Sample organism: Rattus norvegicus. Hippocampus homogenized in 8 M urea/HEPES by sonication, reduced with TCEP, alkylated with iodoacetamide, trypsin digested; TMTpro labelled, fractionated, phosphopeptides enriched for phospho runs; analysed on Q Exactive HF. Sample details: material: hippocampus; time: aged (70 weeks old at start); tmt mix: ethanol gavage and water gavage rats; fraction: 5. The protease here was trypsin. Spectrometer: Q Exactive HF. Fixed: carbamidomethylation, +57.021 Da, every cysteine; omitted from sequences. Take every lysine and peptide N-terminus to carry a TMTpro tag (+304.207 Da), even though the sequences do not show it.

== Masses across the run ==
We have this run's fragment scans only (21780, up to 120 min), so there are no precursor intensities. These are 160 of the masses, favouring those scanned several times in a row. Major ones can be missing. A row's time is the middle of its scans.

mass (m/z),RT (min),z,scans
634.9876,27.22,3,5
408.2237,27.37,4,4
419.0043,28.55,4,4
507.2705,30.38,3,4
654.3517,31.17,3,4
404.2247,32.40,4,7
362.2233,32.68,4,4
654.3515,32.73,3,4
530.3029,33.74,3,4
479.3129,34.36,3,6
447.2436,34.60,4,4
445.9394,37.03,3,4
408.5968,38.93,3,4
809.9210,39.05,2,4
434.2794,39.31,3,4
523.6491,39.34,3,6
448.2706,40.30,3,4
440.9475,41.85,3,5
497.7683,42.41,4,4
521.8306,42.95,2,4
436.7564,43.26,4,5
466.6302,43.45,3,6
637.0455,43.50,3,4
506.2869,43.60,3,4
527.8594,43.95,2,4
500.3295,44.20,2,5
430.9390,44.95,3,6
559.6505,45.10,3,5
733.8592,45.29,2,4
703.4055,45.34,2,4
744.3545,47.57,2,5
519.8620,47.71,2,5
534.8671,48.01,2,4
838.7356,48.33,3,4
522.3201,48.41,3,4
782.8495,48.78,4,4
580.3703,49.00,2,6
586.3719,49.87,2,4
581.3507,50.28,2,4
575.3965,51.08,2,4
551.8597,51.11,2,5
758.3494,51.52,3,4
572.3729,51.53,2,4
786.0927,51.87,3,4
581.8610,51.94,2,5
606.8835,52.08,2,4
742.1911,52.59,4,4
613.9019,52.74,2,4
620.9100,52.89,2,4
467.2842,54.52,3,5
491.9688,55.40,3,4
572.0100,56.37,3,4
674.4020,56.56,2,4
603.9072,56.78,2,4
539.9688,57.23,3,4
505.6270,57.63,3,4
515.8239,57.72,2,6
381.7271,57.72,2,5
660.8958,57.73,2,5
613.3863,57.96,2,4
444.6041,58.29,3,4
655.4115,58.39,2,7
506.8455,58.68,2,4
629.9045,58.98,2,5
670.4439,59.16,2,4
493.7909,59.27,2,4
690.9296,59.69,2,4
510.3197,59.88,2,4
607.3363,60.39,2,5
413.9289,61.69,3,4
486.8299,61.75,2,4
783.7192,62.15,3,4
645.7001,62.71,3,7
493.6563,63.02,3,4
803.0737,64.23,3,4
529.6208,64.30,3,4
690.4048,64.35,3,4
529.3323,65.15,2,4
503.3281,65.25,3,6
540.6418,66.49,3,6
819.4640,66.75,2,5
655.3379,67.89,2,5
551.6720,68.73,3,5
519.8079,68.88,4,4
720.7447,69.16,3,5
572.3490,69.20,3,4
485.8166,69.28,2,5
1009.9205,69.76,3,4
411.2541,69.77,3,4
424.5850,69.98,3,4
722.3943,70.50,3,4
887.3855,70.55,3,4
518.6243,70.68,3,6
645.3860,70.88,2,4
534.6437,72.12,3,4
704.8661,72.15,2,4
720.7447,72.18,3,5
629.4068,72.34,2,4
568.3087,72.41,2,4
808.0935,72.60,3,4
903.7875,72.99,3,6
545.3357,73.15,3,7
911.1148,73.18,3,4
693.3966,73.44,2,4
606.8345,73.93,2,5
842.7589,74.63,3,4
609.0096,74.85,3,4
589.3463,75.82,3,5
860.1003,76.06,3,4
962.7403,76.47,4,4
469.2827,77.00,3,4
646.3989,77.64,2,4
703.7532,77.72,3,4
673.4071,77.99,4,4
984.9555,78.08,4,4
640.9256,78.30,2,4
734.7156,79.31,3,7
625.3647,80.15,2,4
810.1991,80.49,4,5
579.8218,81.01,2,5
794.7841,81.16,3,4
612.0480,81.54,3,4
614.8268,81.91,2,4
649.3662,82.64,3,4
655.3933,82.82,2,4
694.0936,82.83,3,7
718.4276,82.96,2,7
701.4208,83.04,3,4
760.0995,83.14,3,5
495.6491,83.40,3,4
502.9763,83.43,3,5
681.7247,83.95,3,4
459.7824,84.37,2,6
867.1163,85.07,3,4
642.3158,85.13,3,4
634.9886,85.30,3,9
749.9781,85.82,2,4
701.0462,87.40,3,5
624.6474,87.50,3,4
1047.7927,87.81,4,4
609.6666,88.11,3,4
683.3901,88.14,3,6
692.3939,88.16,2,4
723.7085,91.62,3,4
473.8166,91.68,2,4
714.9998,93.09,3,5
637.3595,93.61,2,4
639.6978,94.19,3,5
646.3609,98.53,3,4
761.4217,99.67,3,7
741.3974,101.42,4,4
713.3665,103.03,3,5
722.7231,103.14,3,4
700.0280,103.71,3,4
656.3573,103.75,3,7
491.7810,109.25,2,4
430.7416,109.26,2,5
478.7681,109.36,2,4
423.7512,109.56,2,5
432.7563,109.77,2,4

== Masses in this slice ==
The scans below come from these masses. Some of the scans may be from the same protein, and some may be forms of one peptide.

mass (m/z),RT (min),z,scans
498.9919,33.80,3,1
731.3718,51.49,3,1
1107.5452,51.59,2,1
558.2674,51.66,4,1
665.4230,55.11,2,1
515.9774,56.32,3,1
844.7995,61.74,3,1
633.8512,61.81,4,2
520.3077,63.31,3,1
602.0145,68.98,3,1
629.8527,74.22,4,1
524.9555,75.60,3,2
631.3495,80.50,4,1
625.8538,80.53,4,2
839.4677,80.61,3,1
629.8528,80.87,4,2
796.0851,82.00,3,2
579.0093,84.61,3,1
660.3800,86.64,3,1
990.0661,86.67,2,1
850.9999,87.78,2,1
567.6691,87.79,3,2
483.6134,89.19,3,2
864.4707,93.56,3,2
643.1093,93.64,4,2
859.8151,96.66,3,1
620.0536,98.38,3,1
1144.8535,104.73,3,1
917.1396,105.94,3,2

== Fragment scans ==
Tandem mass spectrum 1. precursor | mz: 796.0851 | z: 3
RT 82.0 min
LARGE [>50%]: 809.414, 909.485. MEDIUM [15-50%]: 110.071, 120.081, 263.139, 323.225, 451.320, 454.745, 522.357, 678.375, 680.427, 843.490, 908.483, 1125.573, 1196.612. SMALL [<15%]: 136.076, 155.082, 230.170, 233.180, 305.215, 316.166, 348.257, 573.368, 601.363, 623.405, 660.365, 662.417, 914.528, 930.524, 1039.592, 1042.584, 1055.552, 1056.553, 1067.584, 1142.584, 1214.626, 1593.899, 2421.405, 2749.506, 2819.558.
Proposed peptide: GASSAMVFSAMGAAYGTAK
How sure: 99%
Protein: V-type proton ATPase 16 kDa proteolipid subunit c (Atp6v0c, P63081)
Fragment matches: 120.081 -> imm(F) | 136.076 -> imm(Y) | 305.215 -> intact tag | 451.320 -> y1 | 522.357 -> y2 | 623.405 -> y3 | 660.365 -> b5-18 | 662.417 -> y4-18 | 678.375 -> b5 | 680.427 -> y4 | 809.414 -> b6 | 843.490 -> y5 | 908.483 -> b7 | 914.528 -> y6 | 1042.584 -> y8 | 1055.552 -> b8 | 1056.553 -> b8 isotope | 1142.584 -> b9

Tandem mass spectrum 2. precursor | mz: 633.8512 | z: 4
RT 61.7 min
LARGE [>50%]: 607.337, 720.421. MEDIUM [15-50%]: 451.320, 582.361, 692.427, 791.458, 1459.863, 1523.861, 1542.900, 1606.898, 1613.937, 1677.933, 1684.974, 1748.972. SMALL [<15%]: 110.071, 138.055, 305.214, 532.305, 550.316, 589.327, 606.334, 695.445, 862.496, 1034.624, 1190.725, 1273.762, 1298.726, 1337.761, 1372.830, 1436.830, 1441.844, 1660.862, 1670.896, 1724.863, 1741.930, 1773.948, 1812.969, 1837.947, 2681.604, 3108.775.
Proposed peptide: SGTGIAAM(ox)SVM(ox)RPELIMK
How sure: 99%
Protein: V-type proton ATPase 16 kDa proteolipid subunit c (Atp6v0c, P63081)
Fragment matches: 305.214 -> intact tag | 451.320 -> y1 | 532.305 -> b3-18 | 550.316 -> b3 | 582.361 -> y2 | 589.327 -> b4-18 | 607.337 -> b4 | 692.427 -> a5 | 695.445 -> y3 | 720.421 -> b5 | 791.458 -> b6 | 862.496 -> b7 | 1034.624 -> y6 | 1190.725 -> y7 | 1273.762 -> y8-64 | 1337.761 -> y8 | 1372.830 -> y9-64 | 1436.830 -> y9 | 1459.863 -> y10-64 | 1523.861 -> y10 | 1606.898 -> y11-64 | 1660.862 -> b14-64 | 1670.896 -> y11 | 1677.933 -> y12-64 | 1724.863 -> b14 | 1741.930 -> y12 | 1748.972 -> y13-64 | 1773.948 -> b15-64 | 1812.969 -> y13 | 1837.947 -> b15

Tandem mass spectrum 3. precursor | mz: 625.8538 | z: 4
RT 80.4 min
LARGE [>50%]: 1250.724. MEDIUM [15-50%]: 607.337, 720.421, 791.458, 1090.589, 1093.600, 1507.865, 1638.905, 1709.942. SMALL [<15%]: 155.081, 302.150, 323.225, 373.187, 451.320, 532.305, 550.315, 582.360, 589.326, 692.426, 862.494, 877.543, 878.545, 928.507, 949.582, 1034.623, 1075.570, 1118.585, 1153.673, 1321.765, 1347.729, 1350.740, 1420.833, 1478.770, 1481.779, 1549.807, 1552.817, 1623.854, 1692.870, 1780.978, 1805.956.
Relative to scan 2, the neutral mass is about 31.99 Da lighter. The peaks in common include scan 2's b3, b4, b5, b6, b7, y1, y2 and y6. Shifted by that mass: that scan's b14 to 1692.870, b15 to 1805.956, y11 to 1638.905, y12 to 1709.942, y13 to 1780.978.
Proposed peptide: SGTGIAAMSVMRPELIMK
How sure: 99%
Protein: V-type proton ATPase 16 kDa proteolipid subunit c (Atp6v0c, P63081)
Fragment matches: 451.320 -> y1 | 532.305 -> b3-18 | 550.315 -> b3 | 582.360 -> y2 | 589.326 -> b4-18 | 607.337 -> b4 | 692.426 -> a5 | 720.421 -> b5 | 791.458 -> b6 | 862.494 -> b7 | 1034.623 -> y6 | 1321.765 -> y8 | 1420.833 -> y9 | 1507.865 -> y10 | 1638.905 -> y11 | 1692.870 -> b14 | 1709.942 -> y12 | 1780.978 -> y13 | 1805.956 -> b15

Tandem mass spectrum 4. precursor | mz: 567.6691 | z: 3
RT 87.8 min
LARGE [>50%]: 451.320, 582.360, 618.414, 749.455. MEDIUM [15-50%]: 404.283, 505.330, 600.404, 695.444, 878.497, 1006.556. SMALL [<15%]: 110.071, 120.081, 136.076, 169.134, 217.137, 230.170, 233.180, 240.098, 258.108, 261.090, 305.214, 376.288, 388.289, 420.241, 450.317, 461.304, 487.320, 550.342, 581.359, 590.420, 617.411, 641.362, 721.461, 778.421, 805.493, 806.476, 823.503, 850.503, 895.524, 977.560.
Proposed peptide: VTLMEQLMK
How sure: 99%
Protein: RCG40012, isoform CRA_a (Pgm2l1, A6I6M0)
Fragment matches: 240.098 -> internal-EQ-18 | 258.108 -> internal-EQ | 261.090 -> internal-ME | 305.214 -> intact tag | 376.288 -> a1 | 404.283 -> b1 | 451.320 -> y1 | 487.320 -> b2-18 | 505.330 -> b2 | 582.360 -> y2 | 590.420 -> a3 | 600.404 -> b3-18 | 618.414 -> b3 | 695.444 -> y3 | 721.461 -> a4 | 749.455 -> b4 | 805.493 -> y4-18 | 806.476 -> y4-17 | 823.503 -> y4 | 850.503 -> a5 | 878.497 -> b5 | 1006.556 -> b6

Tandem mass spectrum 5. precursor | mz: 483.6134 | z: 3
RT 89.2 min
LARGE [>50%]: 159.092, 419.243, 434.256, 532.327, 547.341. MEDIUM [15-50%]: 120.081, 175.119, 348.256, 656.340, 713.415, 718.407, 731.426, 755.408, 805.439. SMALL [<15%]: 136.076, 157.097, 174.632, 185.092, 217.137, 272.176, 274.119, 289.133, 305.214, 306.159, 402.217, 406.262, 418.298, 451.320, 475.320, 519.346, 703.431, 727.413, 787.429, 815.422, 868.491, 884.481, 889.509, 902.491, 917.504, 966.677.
Proposed peptide: ELPSWILMR
How sure: 99%
Protein: ATP synthase F(0) complex subunit f, mitochondrial (Atp5mf, D3ZAF6)
Fragment matches: 157.097 -> internal-PS-28 | 159.092 -> imm(W) | 175.119 -> y1 | 185.092 -> internal-PS | 274.119 -> internal-SW | 289.133 -> y2-17 | 305.214 -> intact tag | 306.159 -> y2 | 402.217 -> y3-17 | 406.262 -> a1 | 419.243 -> y3 | 434.256 -> b1 | 519.346 -> a2 | 532.327 -> y4 | 547.341 -> b2 | 703.431 -> a4 | 713.415 -> b4-18 | 718.407 -> y5 | 731.426 -> b4 | 787.429 -> y6-18 | 805.439 -> y6 | 884.481 -> y7-18 | 889.509 -> a5 | 902.491 -> y7 | 917.504 -> b5

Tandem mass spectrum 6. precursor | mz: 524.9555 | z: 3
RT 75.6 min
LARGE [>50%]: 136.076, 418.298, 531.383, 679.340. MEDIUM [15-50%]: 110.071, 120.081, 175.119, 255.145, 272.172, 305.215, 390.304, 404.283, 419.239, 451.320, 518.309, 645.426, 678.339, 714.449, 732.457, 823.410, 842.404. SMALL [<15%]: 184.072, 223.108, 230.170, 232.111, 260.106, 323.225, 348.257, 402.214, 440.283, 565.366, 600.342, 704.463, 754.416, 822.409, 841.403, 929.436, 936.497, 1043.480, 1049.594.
Proposed peptide: IINSYCVFPR
How sure: 99%
Protein: Disabled homolog 2-interacting protein (Dab2ip, Q6P730)
Fragment matches: 120.081 -> imm(F) | 136.076 -> imm(Y) | 175.119 -> y1 | 232.111 -> internal-CV-28 | 255.145 -> y2-17 | 260.106 -> internal-CV | 272.172 -> y2 | 305.215 -> intact tag | 390.304 -> a1 | 402.214 -> y3-17 | 418.298 -> b1 | 419.239 -> y3 | 518.309 -> y4 | 531.383 -> b2 | 645.426 -> b3 | 678.339 -> y5 | 704.463 -> a4 | 714.449 -> b4-18 | 732.457 -> b4 | 841.403 -> y6

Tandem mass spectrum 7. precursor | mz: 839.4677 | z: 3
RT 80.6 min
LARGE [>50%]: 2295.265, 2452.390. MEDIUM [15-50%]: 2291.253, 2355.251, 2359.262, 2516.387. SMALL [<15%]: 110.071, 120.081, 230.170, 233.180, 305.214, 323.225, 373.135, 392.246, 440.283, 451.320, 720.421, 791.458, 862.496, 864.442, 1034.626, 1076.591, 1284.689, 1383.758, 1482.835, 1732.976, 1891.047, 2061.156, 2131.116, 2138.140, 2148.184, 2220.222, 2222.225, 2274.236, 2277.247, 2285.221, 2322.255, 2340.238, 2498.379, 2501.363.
Proposed peptide: SGTGIAAM(ox)SVMRPELIMK
How sure: 45%
Other candidates: SGTGIAAMSVM(ox)RPELIMK, 40%
Localization is not certain.
Protein: V-type proton ATPase 16 kDa proteolipid subunit c (Atp6v0c, P63081)
Fragment matches under the best match: 305.214 -> intact tag | 392.246 -> b1 | 451.320 -> y1 | 720.421 -> b5 | 791.458 -> b6 | 862.496 -> b7 | 1034.626 -> y6 | 1732.976 -> y13-64 | 2061.156 -> y17-64 | 2516.387 -> precursor

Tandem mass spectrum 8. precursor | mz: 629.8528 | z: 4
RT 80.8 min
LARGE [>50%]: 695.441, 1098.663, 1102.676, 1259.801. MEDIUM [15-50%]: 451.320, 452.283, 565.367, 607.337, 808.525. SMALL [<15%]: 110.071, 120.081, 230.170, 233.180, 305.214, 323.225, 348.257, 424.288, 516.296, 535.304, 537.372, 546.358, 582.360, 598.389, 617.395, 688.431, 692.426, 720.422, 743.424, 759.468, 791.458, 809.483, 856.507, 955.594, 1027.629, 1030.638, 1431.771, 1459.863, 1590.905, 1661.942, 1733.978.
Relative to scan 2, the neutral mass is about 15.99 Da lighter. Shared peaks include that scan's b4, b5, b6, y1, y2 and y3.
Proposed peptide: SGTGIAAM(ox)SVMRPELIMK
How sure: 50%
Other candidates: SGTGIAAMSVM(ox)RPELIMK, 40%
Localization is not certain.
Protein: V-type proton ATPase 16 kDa proteolipid subunit c (Atp6v0c, P63081)
Fragment matches under the best match: 305.214 -> intact tag | 451.320 -> y1 | 582.360 -> y2 | 607.337 -> b4 | 692.426 -> a5 | 695.441 -> y3 | 720.422 -> b5 | 791.458 -> b6 | 808.525 -> y4 | 1590.905 -> y11-64 | 1661.942 -> y12-64

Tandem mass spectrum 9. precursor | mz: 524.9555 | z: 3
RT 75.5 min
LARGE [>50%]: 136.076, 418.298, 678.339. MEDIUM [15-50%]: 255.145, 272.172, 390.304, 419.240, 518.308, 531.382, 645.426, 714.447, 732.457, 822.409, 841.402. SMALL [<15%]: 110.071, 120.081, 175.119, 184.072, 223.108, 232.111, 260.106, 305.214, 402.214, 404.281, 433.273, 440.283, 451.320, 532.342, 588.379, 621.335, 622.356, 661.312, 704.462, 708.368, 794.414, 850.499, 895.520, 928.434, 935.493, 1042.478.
Same precursor as scan 6 and at about the same time. Shared peaks include scan 6's b3, b4, y1, y2, y3, y4, y5 and y6.
Proposed peptide: IINSYCVFPR
How sure: 99%
Protein: Disabled homolog 2-interacting protein (Dab2ip, Q6P730)
Fragment matches: 120.081 -> imm(F) | 136.076 -> imm(Y) | 175.119 -> y1 | 232.111 -> internal-CV-28 | 255.145 -> y2-17 | 260.106 -> internal-CV | 272.172 -> y2 | 305.214 -> intact tag | 390.304 -> a1 | 402.214 -> y3-17 | 418.298 -> b1 | 419.240 -> y3 | 518.308 -> y4 | 531.382 -> b2 | 645.426 -> b3 | 661.312 -> y5-17 | 678.339 -> y5 | 704.462 -> a4 | 714.447 -> b4-18 | 732.457 -> b4 | 841.402 -> y6 | 895.520 -> b5 | 928.434 -> y7 | 1042.478 -> y8

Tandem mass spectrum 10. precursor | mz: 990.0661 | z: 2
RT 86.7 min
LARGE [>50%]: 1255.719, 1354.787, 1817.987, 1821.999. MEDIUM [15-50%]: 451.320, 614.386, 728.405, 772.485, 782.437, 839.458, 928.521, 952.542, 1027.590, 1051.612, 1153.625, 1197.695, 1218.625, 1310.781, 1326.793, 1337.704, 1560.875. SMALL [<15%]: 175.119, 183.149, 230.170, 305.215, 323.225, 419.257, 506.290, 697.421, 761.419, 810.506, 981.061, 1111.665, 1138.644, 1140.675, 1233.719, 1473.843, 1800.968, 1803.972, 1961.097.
Proposed peptide: NSYLGLVSLPAASVAGR
How sure: 99%
Protein: Disabled homolog 2-interacting protein (Dab2ip, Q6P730)
Fragment matches: 175.119 -> y1 | 305.215 -> intact tag | 419.257 -> b1 | 506.290 -> b2 | 728.405 -> y8 | 782.437 -> b4 | 839.458 -> b5 | 928.521 -> y10 | 952.542 -> b6 | 981.061 -> precursor-18^2+ | 1027.590 -> y11 | 1051.612 -> b7 | 1138.644 -> b8 | 1140.675 -> y12 | 1197.695 -> y13 | 1233.719 -> b9-18 | 1310.781 -> y14 | 1473.843 -> y15 | 1560.875 -> y16

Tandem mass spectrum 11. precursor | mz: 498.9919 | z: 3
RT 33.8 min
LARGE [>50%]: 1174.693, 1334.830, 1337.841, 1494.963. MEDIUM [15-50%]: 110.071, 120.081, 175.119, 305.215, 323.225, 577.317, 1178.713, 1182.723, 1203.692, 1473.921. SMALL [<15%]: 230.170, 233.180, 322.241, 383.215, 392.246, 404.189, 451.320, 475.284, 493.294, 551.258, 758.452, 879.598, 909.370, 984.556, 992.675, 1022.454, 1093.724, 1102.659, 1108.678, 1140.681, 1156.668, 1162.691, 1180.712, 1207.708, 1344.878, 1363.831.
Proposed peptide: KAAITVQR
How sure: 85%
Protein: SID1 transmembrane family member 2 (Sidt2, D3ZEH5)
Fragment matches: 175.119 -> y1 | 305.215 -> intact tag | 758.452 -> y7 | 879.598 -> b3 | 992.675 -> b4 | 1093.724 -> b5 | 1494.963 -> precursor

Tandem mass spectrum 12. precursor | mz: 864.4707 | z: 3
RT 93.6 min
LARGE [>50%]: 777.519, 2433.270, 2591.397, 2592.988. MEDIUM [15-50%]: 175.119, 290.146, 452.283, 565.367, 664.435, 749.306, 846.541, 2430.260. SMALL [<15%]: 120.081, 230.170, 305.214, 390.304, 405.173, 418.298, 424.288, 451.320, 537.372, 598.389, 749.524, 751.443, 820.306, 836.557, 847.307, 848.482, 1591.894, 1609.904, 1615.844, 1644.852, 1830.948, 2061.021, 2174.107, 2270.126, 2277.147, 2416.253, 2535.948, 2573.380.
Proposed peptide: IISAASEGGANVFTVSYFK with a sodium ion in place of a proton (+21.982 Da); the site is not settled
How sure: 40%
Protein: Aspartate--tRNA ligase, cytoplasmic (Dars1, P15178), if the peptide is right
Fragment matches: 120.081 -> imm(F) | 305.214 -> intact tag | 390.304 -> a1 | 418.298 -> b1 | 451.320 -> y1 | 598.389 -> y2 | 848.482 -> y4 | 1644.852 -> b14 | 1830.948 -> b16 | 2061.021 -> y17 | 2174.107 -> y18 | 2591.397 -> precursor

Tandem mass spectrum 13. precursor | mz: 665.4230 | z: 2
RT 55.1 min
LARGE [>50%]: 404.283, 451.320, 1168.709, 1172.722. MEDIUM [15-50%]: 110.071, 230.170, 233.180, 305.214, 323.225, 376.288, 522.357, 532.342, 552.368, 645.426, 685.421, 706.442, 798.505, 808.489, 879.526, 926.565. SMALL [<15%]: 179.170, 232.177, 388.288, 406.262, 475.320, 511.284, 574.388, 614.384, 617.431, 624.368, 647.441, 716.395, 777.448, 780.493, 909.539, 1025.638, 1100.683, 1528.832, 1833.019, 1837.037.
Proposed peptide: GAVLAYK
How sure: 95%
Protein: Gasdermin-C (Gsdmc, P85967)
Fragment matches: 305.214 -> intact tag | 451.320 -> y1 | 532.342 -> b3 | 614.384 -> y2 | 617.431 -> a4 | 645.426 -> b4 | 685.421 -> y3 | 780.493 -> y4-18 | 798.505 -> y4 | 879.526 -> b6

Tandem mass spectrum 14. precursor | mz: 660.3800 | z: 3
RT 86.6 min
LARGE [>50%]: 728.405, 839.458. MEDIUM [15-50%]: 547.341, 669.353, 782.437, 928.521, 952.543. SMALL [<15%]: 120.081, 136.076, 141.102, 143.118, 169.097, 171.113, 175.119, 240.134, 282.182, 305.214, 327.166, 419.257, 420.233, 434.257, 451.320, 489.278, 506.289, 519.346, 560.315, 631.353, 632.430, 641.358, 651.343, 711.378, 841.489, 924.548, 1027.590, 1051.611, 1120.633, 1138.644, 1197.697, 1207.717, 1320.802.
The same neutral mass as scan 10, at another charge and at about the same time. Shared peaks include that scan's b6, b7, b8, y1, y8, y10, y11 and y13.
Proposed peptide: NSYLGLVSLPAASVAGR
How sure: 99%
Protein: Disabled homolog 2-interacting protein (Dab2ip, Q6P730)
Fragment matches: 136.076 -> imm(Y) | 141.102 -> internal-PA-28 | 143.118 -> internal-LG-28 | 169.097 -> internal-PA | 171.113 -> internal-LG | 175.119 -> y1 | 240.134 -> internal-PAA | 282.182 -> internal-LPA | 305.214 -> intact tag | 327.166 -> internal-PAAS | 419.257 -> b1 | 489.278 -> y5 | 506.289 -> b2 | 560.315 -> y6 | 631.353 -> y7 | 641.358 -> a3 | 651.343 -> b3-18 | 669.353 -> b3 | 711.378 -> y8-17 | 728.405 -> y8 | 782.437 -> b4 | 839.458 -> b5 | 841.489 -> y9 | 924.548 -> a6 | 928.521 -> y10 | 952.543 -> b6 | 1027.590 -> y11 | 1051.611 -> b7 | 1120.633 -> b8-18 | 1138.644 -> b8 | 1197.697 -> y13

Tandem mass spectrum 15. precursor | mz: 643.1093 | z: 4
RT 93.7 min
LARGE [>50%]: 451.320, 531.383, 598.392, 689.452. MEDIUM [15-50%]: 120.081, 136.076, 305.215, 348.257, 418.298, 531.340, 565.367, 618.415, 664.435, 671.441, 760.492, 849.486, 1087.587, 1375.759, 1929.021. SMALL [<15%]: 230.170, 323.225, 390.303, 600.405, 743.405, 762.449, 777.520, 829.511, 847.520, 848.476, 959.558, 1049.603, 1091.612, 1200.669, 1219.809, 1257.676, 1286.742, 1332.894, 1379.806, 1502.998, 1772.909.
Proposed peptide: IISAASEGGANVFTVSYFK
How sure: 99%
Protein: Aspartate--tRNA ligase, cytoplasmic (Dars1, P15178)
Fragment matches: 120.081 -> imm(F) | 136.076 -> imm(Y) | 305.215 -> intact tag | 390.303 -> a1 | 418.298 -> b1 | 451.320 -> y1 | 531.383 -> b2 | 598.392 -> y2 | 600.405 -> b3-18 | 618.415 -> b3 | 671.441 -> b4-18 | 689.452 -> b4 | 760.492 -> b5 | 829.511 -> b6-18 | 847.520 -> b6 | 1257.676 -> b11-18

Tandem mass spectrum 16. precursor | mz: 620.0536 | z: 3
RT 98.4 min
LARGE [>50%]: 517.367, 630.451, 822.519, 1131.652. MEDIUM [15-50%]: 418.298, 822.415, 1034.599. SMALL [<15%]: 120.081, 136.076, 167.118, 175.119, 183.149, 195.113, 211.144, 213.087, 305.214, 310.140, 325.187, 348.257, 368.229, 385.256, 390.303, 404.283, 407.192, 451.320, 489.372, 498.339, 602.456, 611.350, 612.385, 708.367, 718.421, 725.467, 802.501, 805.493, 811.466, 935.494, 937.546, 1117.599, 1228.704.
Proposed peptide: LVLPPPDPLNLPLR
How sure: 99%
Protein: SKI2 subunit of superkiller complex (Skic2, A0ABK0KVJ4)
Fragment matches: 167.118 -> internal-PP-28 | 175.119 -> y1 | 183.149 -> internal-LP-28 | 195.113 -> internal-PP | 211.144 -> internal-LP | 213.087 -> internal-PD | 305.214 -> intact tag | 310.140 -> internal-PPD | 325.187 -> internal-PLN | 368.229 -> y3-17 | 385.256 -> y3 | 390.303 -> a1 | 407.192 -> internal-PPPD | 418.298 -> b1 | 489.372 -> a2 | 498.339 -> y4 | 517.367 -> b2 | 602.456 -> a3 | 612.385 -> y5 | 630.451 -> b3 | 725.467 -> y6 | 805.493 -> y7-17 | 822.519 -> y7 | 937.546 -> y8 | 1034.599 -> y9 | 1131.652 -> y10 | 1228.704 -> y11

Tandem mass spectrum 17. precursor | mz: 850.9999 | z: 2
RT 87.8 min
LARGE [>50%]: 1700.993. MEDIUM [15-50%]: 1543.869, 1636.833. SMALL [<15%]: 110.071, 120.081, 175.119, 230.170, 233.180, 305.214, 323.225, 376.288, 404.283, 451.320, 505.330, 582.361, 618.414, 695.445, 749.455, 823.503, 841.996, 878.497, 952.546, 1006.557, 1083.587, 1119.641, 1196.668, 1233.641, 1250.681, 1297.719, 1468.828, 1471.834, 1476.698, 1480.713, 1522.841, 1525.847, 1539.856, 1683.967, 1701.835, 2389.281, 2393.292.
The same neutral mass as scan 4, in a different charge state and at about the same time. Recurring here: scan 4's b3, b4, b5, b6, y1, y2, y3 and y4.
Proposed peptide: VTLMEQLMK
How sure: 99%
Protein: RCG40012, isoform CRA_a (Pgm2l1, A6I6M0)
Fragment matches: 305.214 -> intact tag | 376.288 -> a1 | 404.283 -> b1 | 451.320 -> y1 | 505.330 -> b2 | 582.361 -> y2 | 618.414 -> b3 | 695.445 -> y3 | 749.455 -> b4 | 823.503 -> y4 | 841.996 -> precursor-18^2+ | 878.497 -> b5 | 952.546 -> y5 | 1006.557 -> b6 | 1083.587 -> y6 | 1119.641 -> b7 | 1196.668 -> y7 | 1250.681 -> b8 | 1297.719 -> y8 | 1700.993 -> precursor

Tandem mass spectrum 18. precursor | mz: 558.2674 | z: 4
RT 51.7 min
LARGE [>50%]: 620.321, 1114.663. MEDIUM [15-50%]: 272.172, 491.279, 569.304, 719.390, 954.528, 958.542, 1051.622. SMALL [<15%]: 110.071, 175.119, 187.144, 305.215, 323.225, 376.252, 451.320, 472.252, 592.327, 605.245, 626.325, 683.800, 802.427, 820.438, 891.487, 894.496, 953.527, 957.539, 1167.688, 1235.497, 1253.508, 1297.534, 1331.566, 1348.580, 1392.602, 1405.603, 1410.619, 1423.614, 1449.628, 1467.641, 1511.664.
Proposed peptide: ADEVTLSEAGSTTGPAEPR with a calcium ion in place of two protons (+37.947 Da); the site is not settled
How sure: 90%
Protein: Paralemmin-1 (Palm, Q920Q0)
Fragment matches: 175.119 -> y1 | 272.172 -> y2 | 305.215 -> intact tag | 376.252 -> b1 | 472.252 -> y4 | 491.279 -> b2 | 569.304 -> y5 | 592.327 -> a3 | 620.321 -> b3 | 626.325 -> y6 | 719.390 -> b4 | 802.427 -> b5-18 | 820.438 -> b5 | 1297.534 -> y13 | 1392.602 -> y14-18 | 1410.619 -> y14 | 1511.664 -> y15

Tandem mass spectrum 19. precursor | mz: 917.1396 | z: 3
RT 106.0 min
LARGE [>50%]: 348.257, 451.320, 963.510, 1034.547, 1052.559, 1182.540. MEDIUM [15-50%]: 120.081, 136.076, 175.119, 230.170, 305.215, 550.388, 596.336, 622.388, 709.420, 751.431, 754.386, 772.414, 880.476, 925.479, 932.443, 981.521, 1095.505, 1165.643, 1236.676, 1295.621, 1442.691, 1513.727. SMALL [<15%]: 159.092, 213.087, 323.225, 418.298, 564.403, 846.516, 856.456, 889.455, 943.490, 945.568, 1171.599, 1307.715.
Proposed peptide: GLFEETALAAFLSYCPGMGAALR
How sure: 98%
Protein: Sodium/potassium-transporting ATPase subunit alpha-1 (Atp1a1, P06685)
Fragment matches: 120.081 -> imm(F) | 136.076 -> imm(Y) | 175.119 -> y1 | 305.215 -> intact tag | 622.388 -> b3 | 751.431 -> b4 | 772.414 -> y8 | 880.476 -> b5 | 932.443 -> y9 | 963.510 -> b6-18 | 981.521 -> b6 | 1034.547 -> b7-18 | 1052.559 -> b7 | 1095.505 -> y10 | 1165.643 -> b8 | 1182.540 -> y11 | 1236.676 -> b9 | 1295.621 -> y12 | 1307.715 -> b10 | 1442.691 -> y13 | 1513.727 -> y14

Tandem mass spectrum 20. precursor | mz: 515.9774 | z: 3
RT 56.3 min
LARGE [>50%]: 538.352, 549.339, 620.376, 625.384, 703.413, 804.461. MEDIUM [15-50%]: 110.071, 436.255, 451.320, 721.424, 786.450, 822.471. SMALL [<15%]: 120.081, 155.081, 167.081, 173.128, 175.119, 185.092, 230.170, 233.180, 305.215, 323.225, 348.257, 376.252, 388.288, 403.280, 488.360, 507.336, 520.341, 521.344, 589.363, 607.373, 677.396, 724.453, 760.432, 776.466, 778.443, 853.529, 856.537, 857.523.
Proposed peptide: MLATTVSSK
How sure: 99%
Protein: RCG40012, isoform CRA_a (Pgm2l1, A6I6M0)
Fragment matches: 305.215 -> intact tag | 436.255 -> b1 | 451.320 -> y1 | 520.341 -> y2-18 | 521.344 -> a2 | 538.352 -> y2 | 549.339 -> b2 | 607.373 -> y3-18 | 620.376 -> b3 | 625.384 -> y3 | 703.413 -> b4-18 | 721.424 -> b4 | 724.453 -> y4 | 804.461 -> b5-18 | 822.471 -> b5

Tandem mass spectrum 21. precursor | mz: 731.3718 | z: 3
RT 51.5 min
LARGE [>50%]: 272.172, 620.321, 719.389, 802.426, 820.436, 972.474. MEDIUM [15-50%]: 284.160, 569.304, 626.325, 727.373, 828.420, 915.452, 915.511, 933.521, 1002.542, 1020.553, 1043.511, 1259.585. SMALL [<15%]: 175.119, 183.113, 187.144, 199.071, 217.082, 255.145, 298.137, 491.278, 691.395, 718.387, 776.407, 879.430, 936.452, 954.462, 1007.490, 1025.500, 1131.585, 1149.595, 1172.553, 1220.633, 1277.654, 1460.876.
Against scan 18, the neutral mass is about 37.95 Da lighter. Recurring here: scan 18's b2, b3, b4, b5, y1, y2, y5 and y6. Shifted by that mass: scan 18's y13 to 1259.585.
Proposed peptide: ADEVTLSEAGSTTGPAEPR
How sure: 99%
Protein: Paralemmin-1 (Palm, Q920Q0)
Fragment matches: 175.119 -> y1 | 199.071 -> internal-SE-18 | 217.082 -> internal-SE | 255.145 -> y2-17 | 272.172 -> y2 | 298.137 -> internal-PAE | 491.278 -> b2 | 569.304 -> y5 | 620.321 -> b3 | 626.325 -> y6 | 691.395 -> a4 | 719.389 -> b4 | 727.373 -> y7 | 802.426 -> b5-18 | 820.436 -> b5 | 828.420 -> y8 | 915.452 -> y9 | 915.511 -> b6-18 | 933.521 -> b6 | 954.462 -> y10-18 | 972.474 -> y10 | 1002.542 -> b7-18 | 1020.553 -> b7 | 1025.500 -> y11-18 | 1043.511 -> y11 | 1131.585 -> b8-18 | 1149.595 -> b8 | 1172.553 -> y12 | 1220.633 -> b9 | 1259.585 -> y13 | 1277.654 -> b10

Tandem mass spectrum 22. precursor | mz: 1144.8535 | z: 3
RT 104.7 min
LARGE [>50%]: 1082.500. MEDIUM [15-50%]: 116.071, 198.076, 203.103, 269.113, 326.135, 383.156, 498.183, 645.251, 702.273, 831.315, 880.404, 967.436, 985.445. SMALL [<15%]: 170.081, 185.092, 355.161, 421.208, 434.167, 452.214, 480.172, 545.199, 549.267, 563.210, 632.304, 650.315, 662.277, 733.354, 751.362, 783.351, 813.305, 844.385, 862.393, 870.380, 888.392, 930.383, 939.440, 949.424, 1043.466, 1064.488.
Proposed peptide: unidentified

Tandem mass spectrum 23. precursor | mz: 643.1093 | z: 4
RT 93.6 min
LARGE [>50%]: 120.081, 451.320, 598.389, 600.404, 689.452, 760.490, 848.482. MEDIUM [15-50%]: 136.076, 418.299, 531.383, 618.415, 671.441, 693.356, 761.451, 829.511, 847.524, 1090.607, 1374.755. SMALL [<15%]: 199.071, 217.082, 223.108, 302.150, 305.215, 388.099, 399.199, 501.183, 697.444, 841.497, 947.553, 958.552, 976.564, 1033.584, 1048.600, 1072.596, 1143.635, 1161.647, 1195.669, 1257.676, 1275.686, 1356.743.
The same precursor as scan 15 and at about the same time. Recurring here: that scan's b1, b2, b3, b4, b5, b6, y1 and y2.
Proposed peptide: IISAASEGGANVFTVSYFK
How sure: 99%
Protein: Aspartate--tRNA ligase, cytoplasmic (Dars1, P15178)
Fragment matches: 120.081 -> imm(F) | 136.076 -> imm(Y) | 199.071 -> internal-SE-18 | 217.082 -> internal-SE | 305.215 -> intact tag | 418.299 -> b1 | 451.320 -> y1 | 531.383 -> b2 | 598.389 -> y2 | 600.404 -> b3-18 | 618.415 -> b3 | 671.441 -> b4-18 | 689.452 -> b4 | 760.490 -> b5 | 761.451 -> y3 | 829.511 -> b6-18 | 847.524 -> b6 | 848.482 -> y4 | 947.553 -> y5 | 958.552 -> b7-18 | 976.564 -> b7 | 1033.584 -> b8 | 1048.600 -> y6 | 1072.596 -> b9-18 | 1090.607 -> b9 | 1143.635 -> b10-18 | 1161.647 -> b10 | 1195.669 -> y7 | 1257.676 -> b11-18 | 1275.686 -> b11 | 1356.743 -> b12-18 | 1374.755 -> b12

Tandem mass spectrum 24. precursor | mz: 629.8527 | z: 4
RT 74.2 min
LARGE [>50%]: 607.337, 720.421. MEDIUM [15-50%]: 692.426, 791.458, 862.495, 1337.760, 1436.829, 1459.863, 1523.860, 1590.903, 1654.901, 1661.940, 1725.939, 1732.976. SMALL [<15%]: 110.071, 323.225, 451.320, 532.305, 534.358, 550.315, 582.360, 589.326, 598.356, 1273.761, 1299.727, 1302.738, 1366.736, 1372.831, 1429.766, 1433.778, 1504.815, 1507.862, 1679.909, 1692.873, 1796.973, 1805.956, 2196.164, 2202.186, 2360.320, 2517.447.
Against scan 2, this peptide measures about 15.99 Da lighter. The peaks in common include scan 2's b4, b5, b6, b7, y1, y8, y9 and y10. Shifted by that mass: that scan's y11 to 1654.901, y12 to 1725.939, y13 to 1796.973.
Proposed peptide: SGTGIAAMSVMRPELIM(ox)K
How sure: 95%
Protein: V-type proton ATPase 16 kDa proteolipid subunit c (Atp6v0c, P63081)
Fragment matches: 451.320 -> y1 | 532.305 -> b3-18 | 534.358 -> y2-64 | 550.315 -> b3 | 589.326 -> b4-18 | 598.356 -> y2 | 607.337 -> b4 | 692.426 -> a5 | 720.421 -> b5 | 791.458 -> b6 | 862.495 -> b7 | 1273.761 -> y8-64 | 1337.760 -> y8 | 1372.831 -> y9-64 | 1436.829 -> y9 | 1459.863 -> y10-64 | 1523.860 -> y10 | 1590.903 -> y11-64 | 1654.901 -> y11 | 1661.940 -> y12-64 | 1692.873 -> b14 | 1725.939 -> y12 | 1732.976 -> y13-64 | 1796.973 -> y13 | 1805.956 -> b15

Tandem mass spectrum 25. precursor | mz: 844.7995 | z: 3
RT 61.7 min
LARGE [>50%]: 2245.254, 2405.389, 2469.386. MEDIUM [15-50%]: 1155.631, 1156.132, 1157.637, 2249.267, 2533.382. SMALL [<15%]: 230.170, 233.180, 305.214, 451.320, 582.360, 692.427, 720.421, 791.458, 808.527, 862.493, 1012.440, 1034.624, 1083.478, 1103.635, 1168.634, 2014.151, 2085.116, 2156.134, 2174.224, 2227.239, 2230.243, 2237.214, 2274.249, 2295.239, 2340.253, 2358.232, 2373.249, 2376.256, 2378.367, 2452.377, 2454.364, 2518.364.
Same neutral mass as scan 2, in a different charge state and at about the same time. The peaks in common include that scan's b5, b6, b7, y1, y2 and y6.
Proposed peptide: SGTGIAAM(ox)SVM(ox)RPELIMK
How sure: 90%
Protein: V-type proton ATPase 16 kDa proteolipid subunit c (Atp6v0c, P63081)
Fragment matches: 305.214 -> intact tag | 451.320 -> y1 | 582.360 -> y2 | 692.427 -> a5 | 720.421 -> b5 | 791.458 -> b6 | 808.527 -> y4 | 862.493 -> b7 | 1034.624 -> y6

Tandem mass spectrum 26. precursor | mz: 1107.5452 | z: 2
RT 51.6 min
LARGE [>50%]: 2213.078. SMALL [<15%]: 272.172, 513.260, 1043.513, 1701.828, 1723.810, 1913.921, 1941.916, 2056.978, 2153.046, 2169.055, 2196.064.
Proposed peptide: ADEVTLSEAGSTTGPAEPR plus a sodium ion in place of a proton (+21.982 Da), site not determined
How sure: 40%
Protein: Paralemmin-1 (Palm, Q920Q0), if the peptide is right
Fragment matches: 272.172 -> y2 | 513.260 -> b2 | 1043.513 -> y11 | 1701.828 -> y17

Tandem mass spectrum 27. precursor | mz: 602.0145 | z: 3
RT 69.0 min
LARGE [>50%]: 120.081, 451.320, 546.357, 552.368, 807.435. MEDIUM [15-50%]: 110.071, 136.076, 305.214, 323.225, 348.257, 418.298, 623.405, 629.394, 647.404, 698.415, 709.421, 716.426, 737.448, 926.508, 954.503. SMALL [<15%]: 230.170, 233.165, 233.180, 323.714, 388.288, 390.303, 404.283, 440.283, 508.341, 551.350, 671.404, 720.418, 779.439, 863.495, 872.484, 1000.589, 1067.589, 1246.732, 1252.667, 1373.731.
Proposed peptide: LQTCFINATK
How sure: 99%
Protein: IQ calmodulin-binding motif-containing protein 1 (Iqcb1, A0A8I5ZLP5)
Fragment matches: 120.081 -> imm(F) | 305.214 -> intact tag | 390.303 -> a1 | 418.298 -> b1 | 451.320 -> y1 | 546.357 -> b2 | 552.368 -> y2 | 623.405 -> y3 | 629.394 -> b3-18 | 647.404 -> b3 | 720.418 -> y4-17 | 737.448 -> y4 | 779.439 -> a4 | 807.435 -> b4 | 926.508 -> a5 | 954.503 -> b5 | 1067.589 -> b6 | 1252.667 -> b8

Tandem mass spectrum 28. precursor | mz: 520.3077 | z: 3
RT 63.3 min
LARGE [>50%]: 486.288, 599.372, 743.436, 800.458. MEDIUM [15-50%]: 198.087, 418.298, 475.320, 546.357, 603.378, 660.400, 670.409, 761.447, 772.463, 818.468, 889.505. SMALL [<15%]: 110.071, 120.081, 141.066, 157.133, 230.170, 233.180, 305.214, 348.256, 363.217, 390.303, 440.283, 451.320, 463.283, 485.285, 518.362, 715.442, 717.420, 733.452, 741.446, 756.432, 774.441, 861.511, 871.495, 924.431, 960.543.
Proposed peptide: unidentified

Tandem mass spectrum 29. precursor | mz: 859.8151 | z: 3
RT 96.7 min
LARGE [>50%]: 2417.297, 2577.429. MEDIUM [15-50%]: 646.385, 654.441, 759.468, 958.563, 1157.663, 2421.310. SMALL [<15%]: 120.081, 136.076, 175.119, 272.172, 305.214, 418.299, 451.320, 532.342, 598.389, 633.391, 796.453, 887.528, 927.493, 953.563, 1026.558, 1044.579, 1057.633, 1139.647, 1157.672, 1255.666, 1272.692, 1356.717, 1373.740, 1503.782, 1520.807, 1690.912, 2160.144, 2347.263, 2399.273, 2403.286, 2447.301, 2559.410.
Proposed peptide: LNNLQAVFTDLSSTDLIRPR
How sure: 99%
Protein: Dedicator of cytokinesis 5 (Dock5, A0A8I5ZK89)
Fragment matches: 120.081 -> imm(F) | 175.119 -> y1 | 272.172 -> y2 | 305.214 -> intact tag | 418.299 -> b1 | 532.342 -> b2 | 646.385 -> b3 | 654.441 -> y5 | 759.468 -> b4 | 887.528 -> b5 | 958.563 -> b6 | 1044.579 -> y9 | 1057.633 -> b7 | 1139.647 -> y10-18 | 1157.663 -> y10 | 1255.666 -> y11-17 | 1272.692 -> y11 | 1356.717 -> y12-17 | 1373.740 -> y12 | 1503.782 -> y13-17 | 1520.807 -> y13 | 1690.912 -> y15 | 2160.144 -> y19 | 2577.429 -> precursor

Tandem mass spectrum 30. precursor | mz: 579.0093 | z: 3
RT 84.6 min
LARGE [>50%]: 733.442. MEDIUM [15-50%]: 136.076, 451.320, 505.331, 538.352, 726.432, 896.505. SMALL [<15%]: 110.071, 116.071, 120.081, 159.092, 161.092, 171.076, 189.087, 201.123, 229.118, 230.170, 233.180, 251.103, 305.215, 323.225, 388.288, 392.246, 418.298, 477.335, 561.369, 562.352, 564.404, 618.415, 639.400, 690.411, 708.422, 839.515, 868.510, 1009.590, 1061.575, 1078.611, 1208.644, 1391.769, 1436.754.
Proposed peptide: SILDYISTSK
How sure: 99%
Protein: COP9 signalosome complex subunit 2 (Cops2, P61203)
Fragment matches: 136.076 -> imm(Y) | 161.092 -> internal-ST-28 | 171.076 -> internal-ST-18 | 189.087 -> internal-ST | 201.123 -> internal-IS | 229.118 -> internal-LD | 305.215 -> intact tag | 392.246 -> b1 | 451.320 -> y1 | 477.335 -> a2 | 505.331 -> b2 | 538.352 -> y2 | 618.415 -> b3 | 639.400 -> y3 | 708.422 -> y4-18 | 726.432 -> y4 | 733.442 -> b4 | 839.515 -> y5 | 868.510 -> a5 | 896.505 -> b5 | 1009.590 -> b6 | 1078.611 -> b7-18

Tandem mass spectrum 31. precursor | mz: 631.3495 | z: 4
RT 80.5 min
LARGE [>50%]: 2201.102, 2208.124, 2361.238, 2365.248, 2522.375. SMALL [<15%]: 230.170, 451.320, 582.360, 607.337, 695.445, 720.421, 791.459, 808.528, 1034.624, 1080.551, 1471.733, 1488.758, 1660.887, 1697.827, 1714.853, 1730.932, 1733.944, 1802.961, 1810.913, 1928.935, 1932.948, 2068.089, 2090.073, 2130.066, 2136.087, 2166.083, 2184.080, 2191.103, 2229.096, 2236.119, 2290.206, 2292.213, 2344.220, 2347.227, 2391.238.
Proposed peptide: unknown

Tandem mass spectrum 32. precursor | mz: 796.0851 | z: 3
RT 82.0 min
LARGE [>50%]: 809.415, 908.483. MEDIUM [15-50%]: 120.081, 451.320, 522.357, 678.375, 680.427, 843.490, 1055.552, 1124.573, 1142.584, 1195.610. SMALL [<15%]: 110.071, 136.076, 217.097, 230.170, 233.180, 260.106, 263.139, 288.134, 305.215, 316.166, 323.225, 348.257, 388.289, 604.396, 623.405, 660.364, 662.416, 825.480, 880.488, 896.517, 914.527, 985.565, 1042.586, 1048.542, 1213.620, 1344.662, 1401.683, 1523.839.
The same precursor as scan 1 and at about the same time. The peaks in common include scan 1's b9, y1, y2, y3, y4, y5, y6 and y8.
Proposed peptide: GASSAMVFSAMGAAYGTAK
How sure: 99%
Protein: V-type proton ATPase 16 kDa proteolipid subunit c (Atp6v0c, P63081)
Fragment matches: 120.081 -> imm(F) | 136.076 -> imm(Y) | 260.106 -> internal-AMG | 305.215 -> intact tag | 451.320 -> y1 | 522.357 -> y2 | 623.405 -> y3 | 660.364 -> b5-18 | 662.416 -> y4-18 | 678.375 -> b5 | 680.427 -> y4 | 809.415 -> b6 | 825.480 -> y5-18 | 843.490 -> y5 | 880.488 -> a7 | 896.517 -> y6-18 | 908.483 -> b7 | 914.527 -> y6 | 985.565 -> y7 | 1042.586 -> y8 | 1055.552 -> b8 | 1124.573 -> b9-18 | 1142.584 -> b9 | 1195.610 -> b10-18 | 1213.620 -> b10 | 1344.662 -> b11 | 1401.683 -> b12

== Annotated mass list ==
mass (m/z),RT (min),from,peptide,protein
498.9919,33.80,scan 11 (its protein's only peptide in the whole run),KAAITVQR,Sidt2 (rests on one peptide)
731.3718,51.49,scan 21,ADEVTLSEAGSTTGPAEPR,Palm
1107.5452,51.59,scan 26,ADEVTLSEAGSTTGPAEPR with a sodium ion in place of a proton (+21.982 Da) (unlocalised) (only a guess),"Palm, if the peptide is right"
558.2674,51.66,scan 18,ADEVTLSEAGSTTGPAEPR with a calcium ion in place of two protons (+37.947 Da); the site is not settled,Palm
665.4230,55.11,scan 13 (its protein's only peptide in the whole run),GAVLAYK,Gsdmc (rests on one peptide)
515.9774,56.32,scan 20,MLATTVSSK,Pgm2l1
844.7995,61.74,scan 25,SGTGIAAM(ox)SVM(ox)RPELIMK,Atp6v0c
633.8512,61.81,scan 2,SGTGIAAM(ox)SVM(ox)RPELIMK,Atp6v0c
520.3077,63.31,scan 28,unknown,-
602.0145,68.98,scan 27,LQTCFINATK,Iqcb1
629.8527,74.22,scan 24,SGTGIAAMSVMRPELIM(ox)K,Atp6v0c
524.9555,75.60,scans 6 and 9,IINSYCVFPR,Dab2ip
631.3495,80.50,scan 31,unknown,-
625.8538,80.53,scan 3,SGTGIAAMSVMRPELIMK,Atp6v0c
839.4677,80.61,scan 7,SGTGIAAM(ox)SVMRPELIMK (site uncertain),Atp6v0c
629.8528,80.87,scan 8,SGTGIAAM(ox)SVMRPELIMK (site uncertain),Atp6v0c
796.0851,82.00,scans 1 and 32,GASSAMVFSAMGAAYGTAK,Atp6v0c
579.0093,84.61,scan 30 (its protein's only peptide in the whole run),SILDYISTSK,Cops2 (rests on one peptide)
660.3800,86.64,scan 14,NSYLGLVSLPAASVAGR,Dab2ip
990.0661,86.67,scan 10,NSYLGLVSLPAASVAGR,Dab2ip
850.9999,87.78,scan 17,VTLMEQLMK,Pgm2l1
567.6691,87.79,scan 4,VTLMEQLMK,Pgm2l1
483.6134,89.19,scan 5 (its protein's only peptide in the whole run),ELPSWILMR,Atp5mf (rests on one peptide)
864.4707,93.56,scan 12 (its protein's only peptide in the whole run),"IISAASEGGANVFTVSYFK, carrying a sodium ion in place of a proton (+21.982 Da) at an undetermined site (only a guess)","Dars1, if the peptide is right (rests on one peptide)"
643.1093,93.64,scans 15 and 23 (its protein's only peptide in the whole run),IISAASEGGANVFTVSYFK,Dars1 (rests on one peptide)
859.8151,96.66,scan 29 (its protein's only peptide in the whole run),LNNLQAVFTDLSSTDLIRPR,Dock5 (rests on one peptide)
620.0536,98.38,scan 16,LVLPPPDPLNLPLR,Skic2
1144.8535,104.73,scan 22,unknown,-
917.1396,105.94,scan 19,GLFEETALAAFLSYCPGMGAALR,Atp1a1

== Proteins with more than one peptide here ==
- Scans 1, 2, 3, 7, 8, 24, 25 and 32: 2 peptides of V-type proton ATPase 16 kDa proteolipid subunit c (Atp6v0c, P63081). These scans cover residues 18-54 of its 155 residues.
- Scans 4, 17 and 20: 2 peptides of RCG40012, isoform CRA_a (Pgm2l1, A6I6M0). These scans cover residues 383-391 and 468-476 of its 621 residues.
- Scans 6, 9, 10 and 14: 2 peptides of Disabled homolog 2-interacting protein (Dab2ip, Q6P730). These scans cover residues 95-111 and 289-298 of its 996 residues.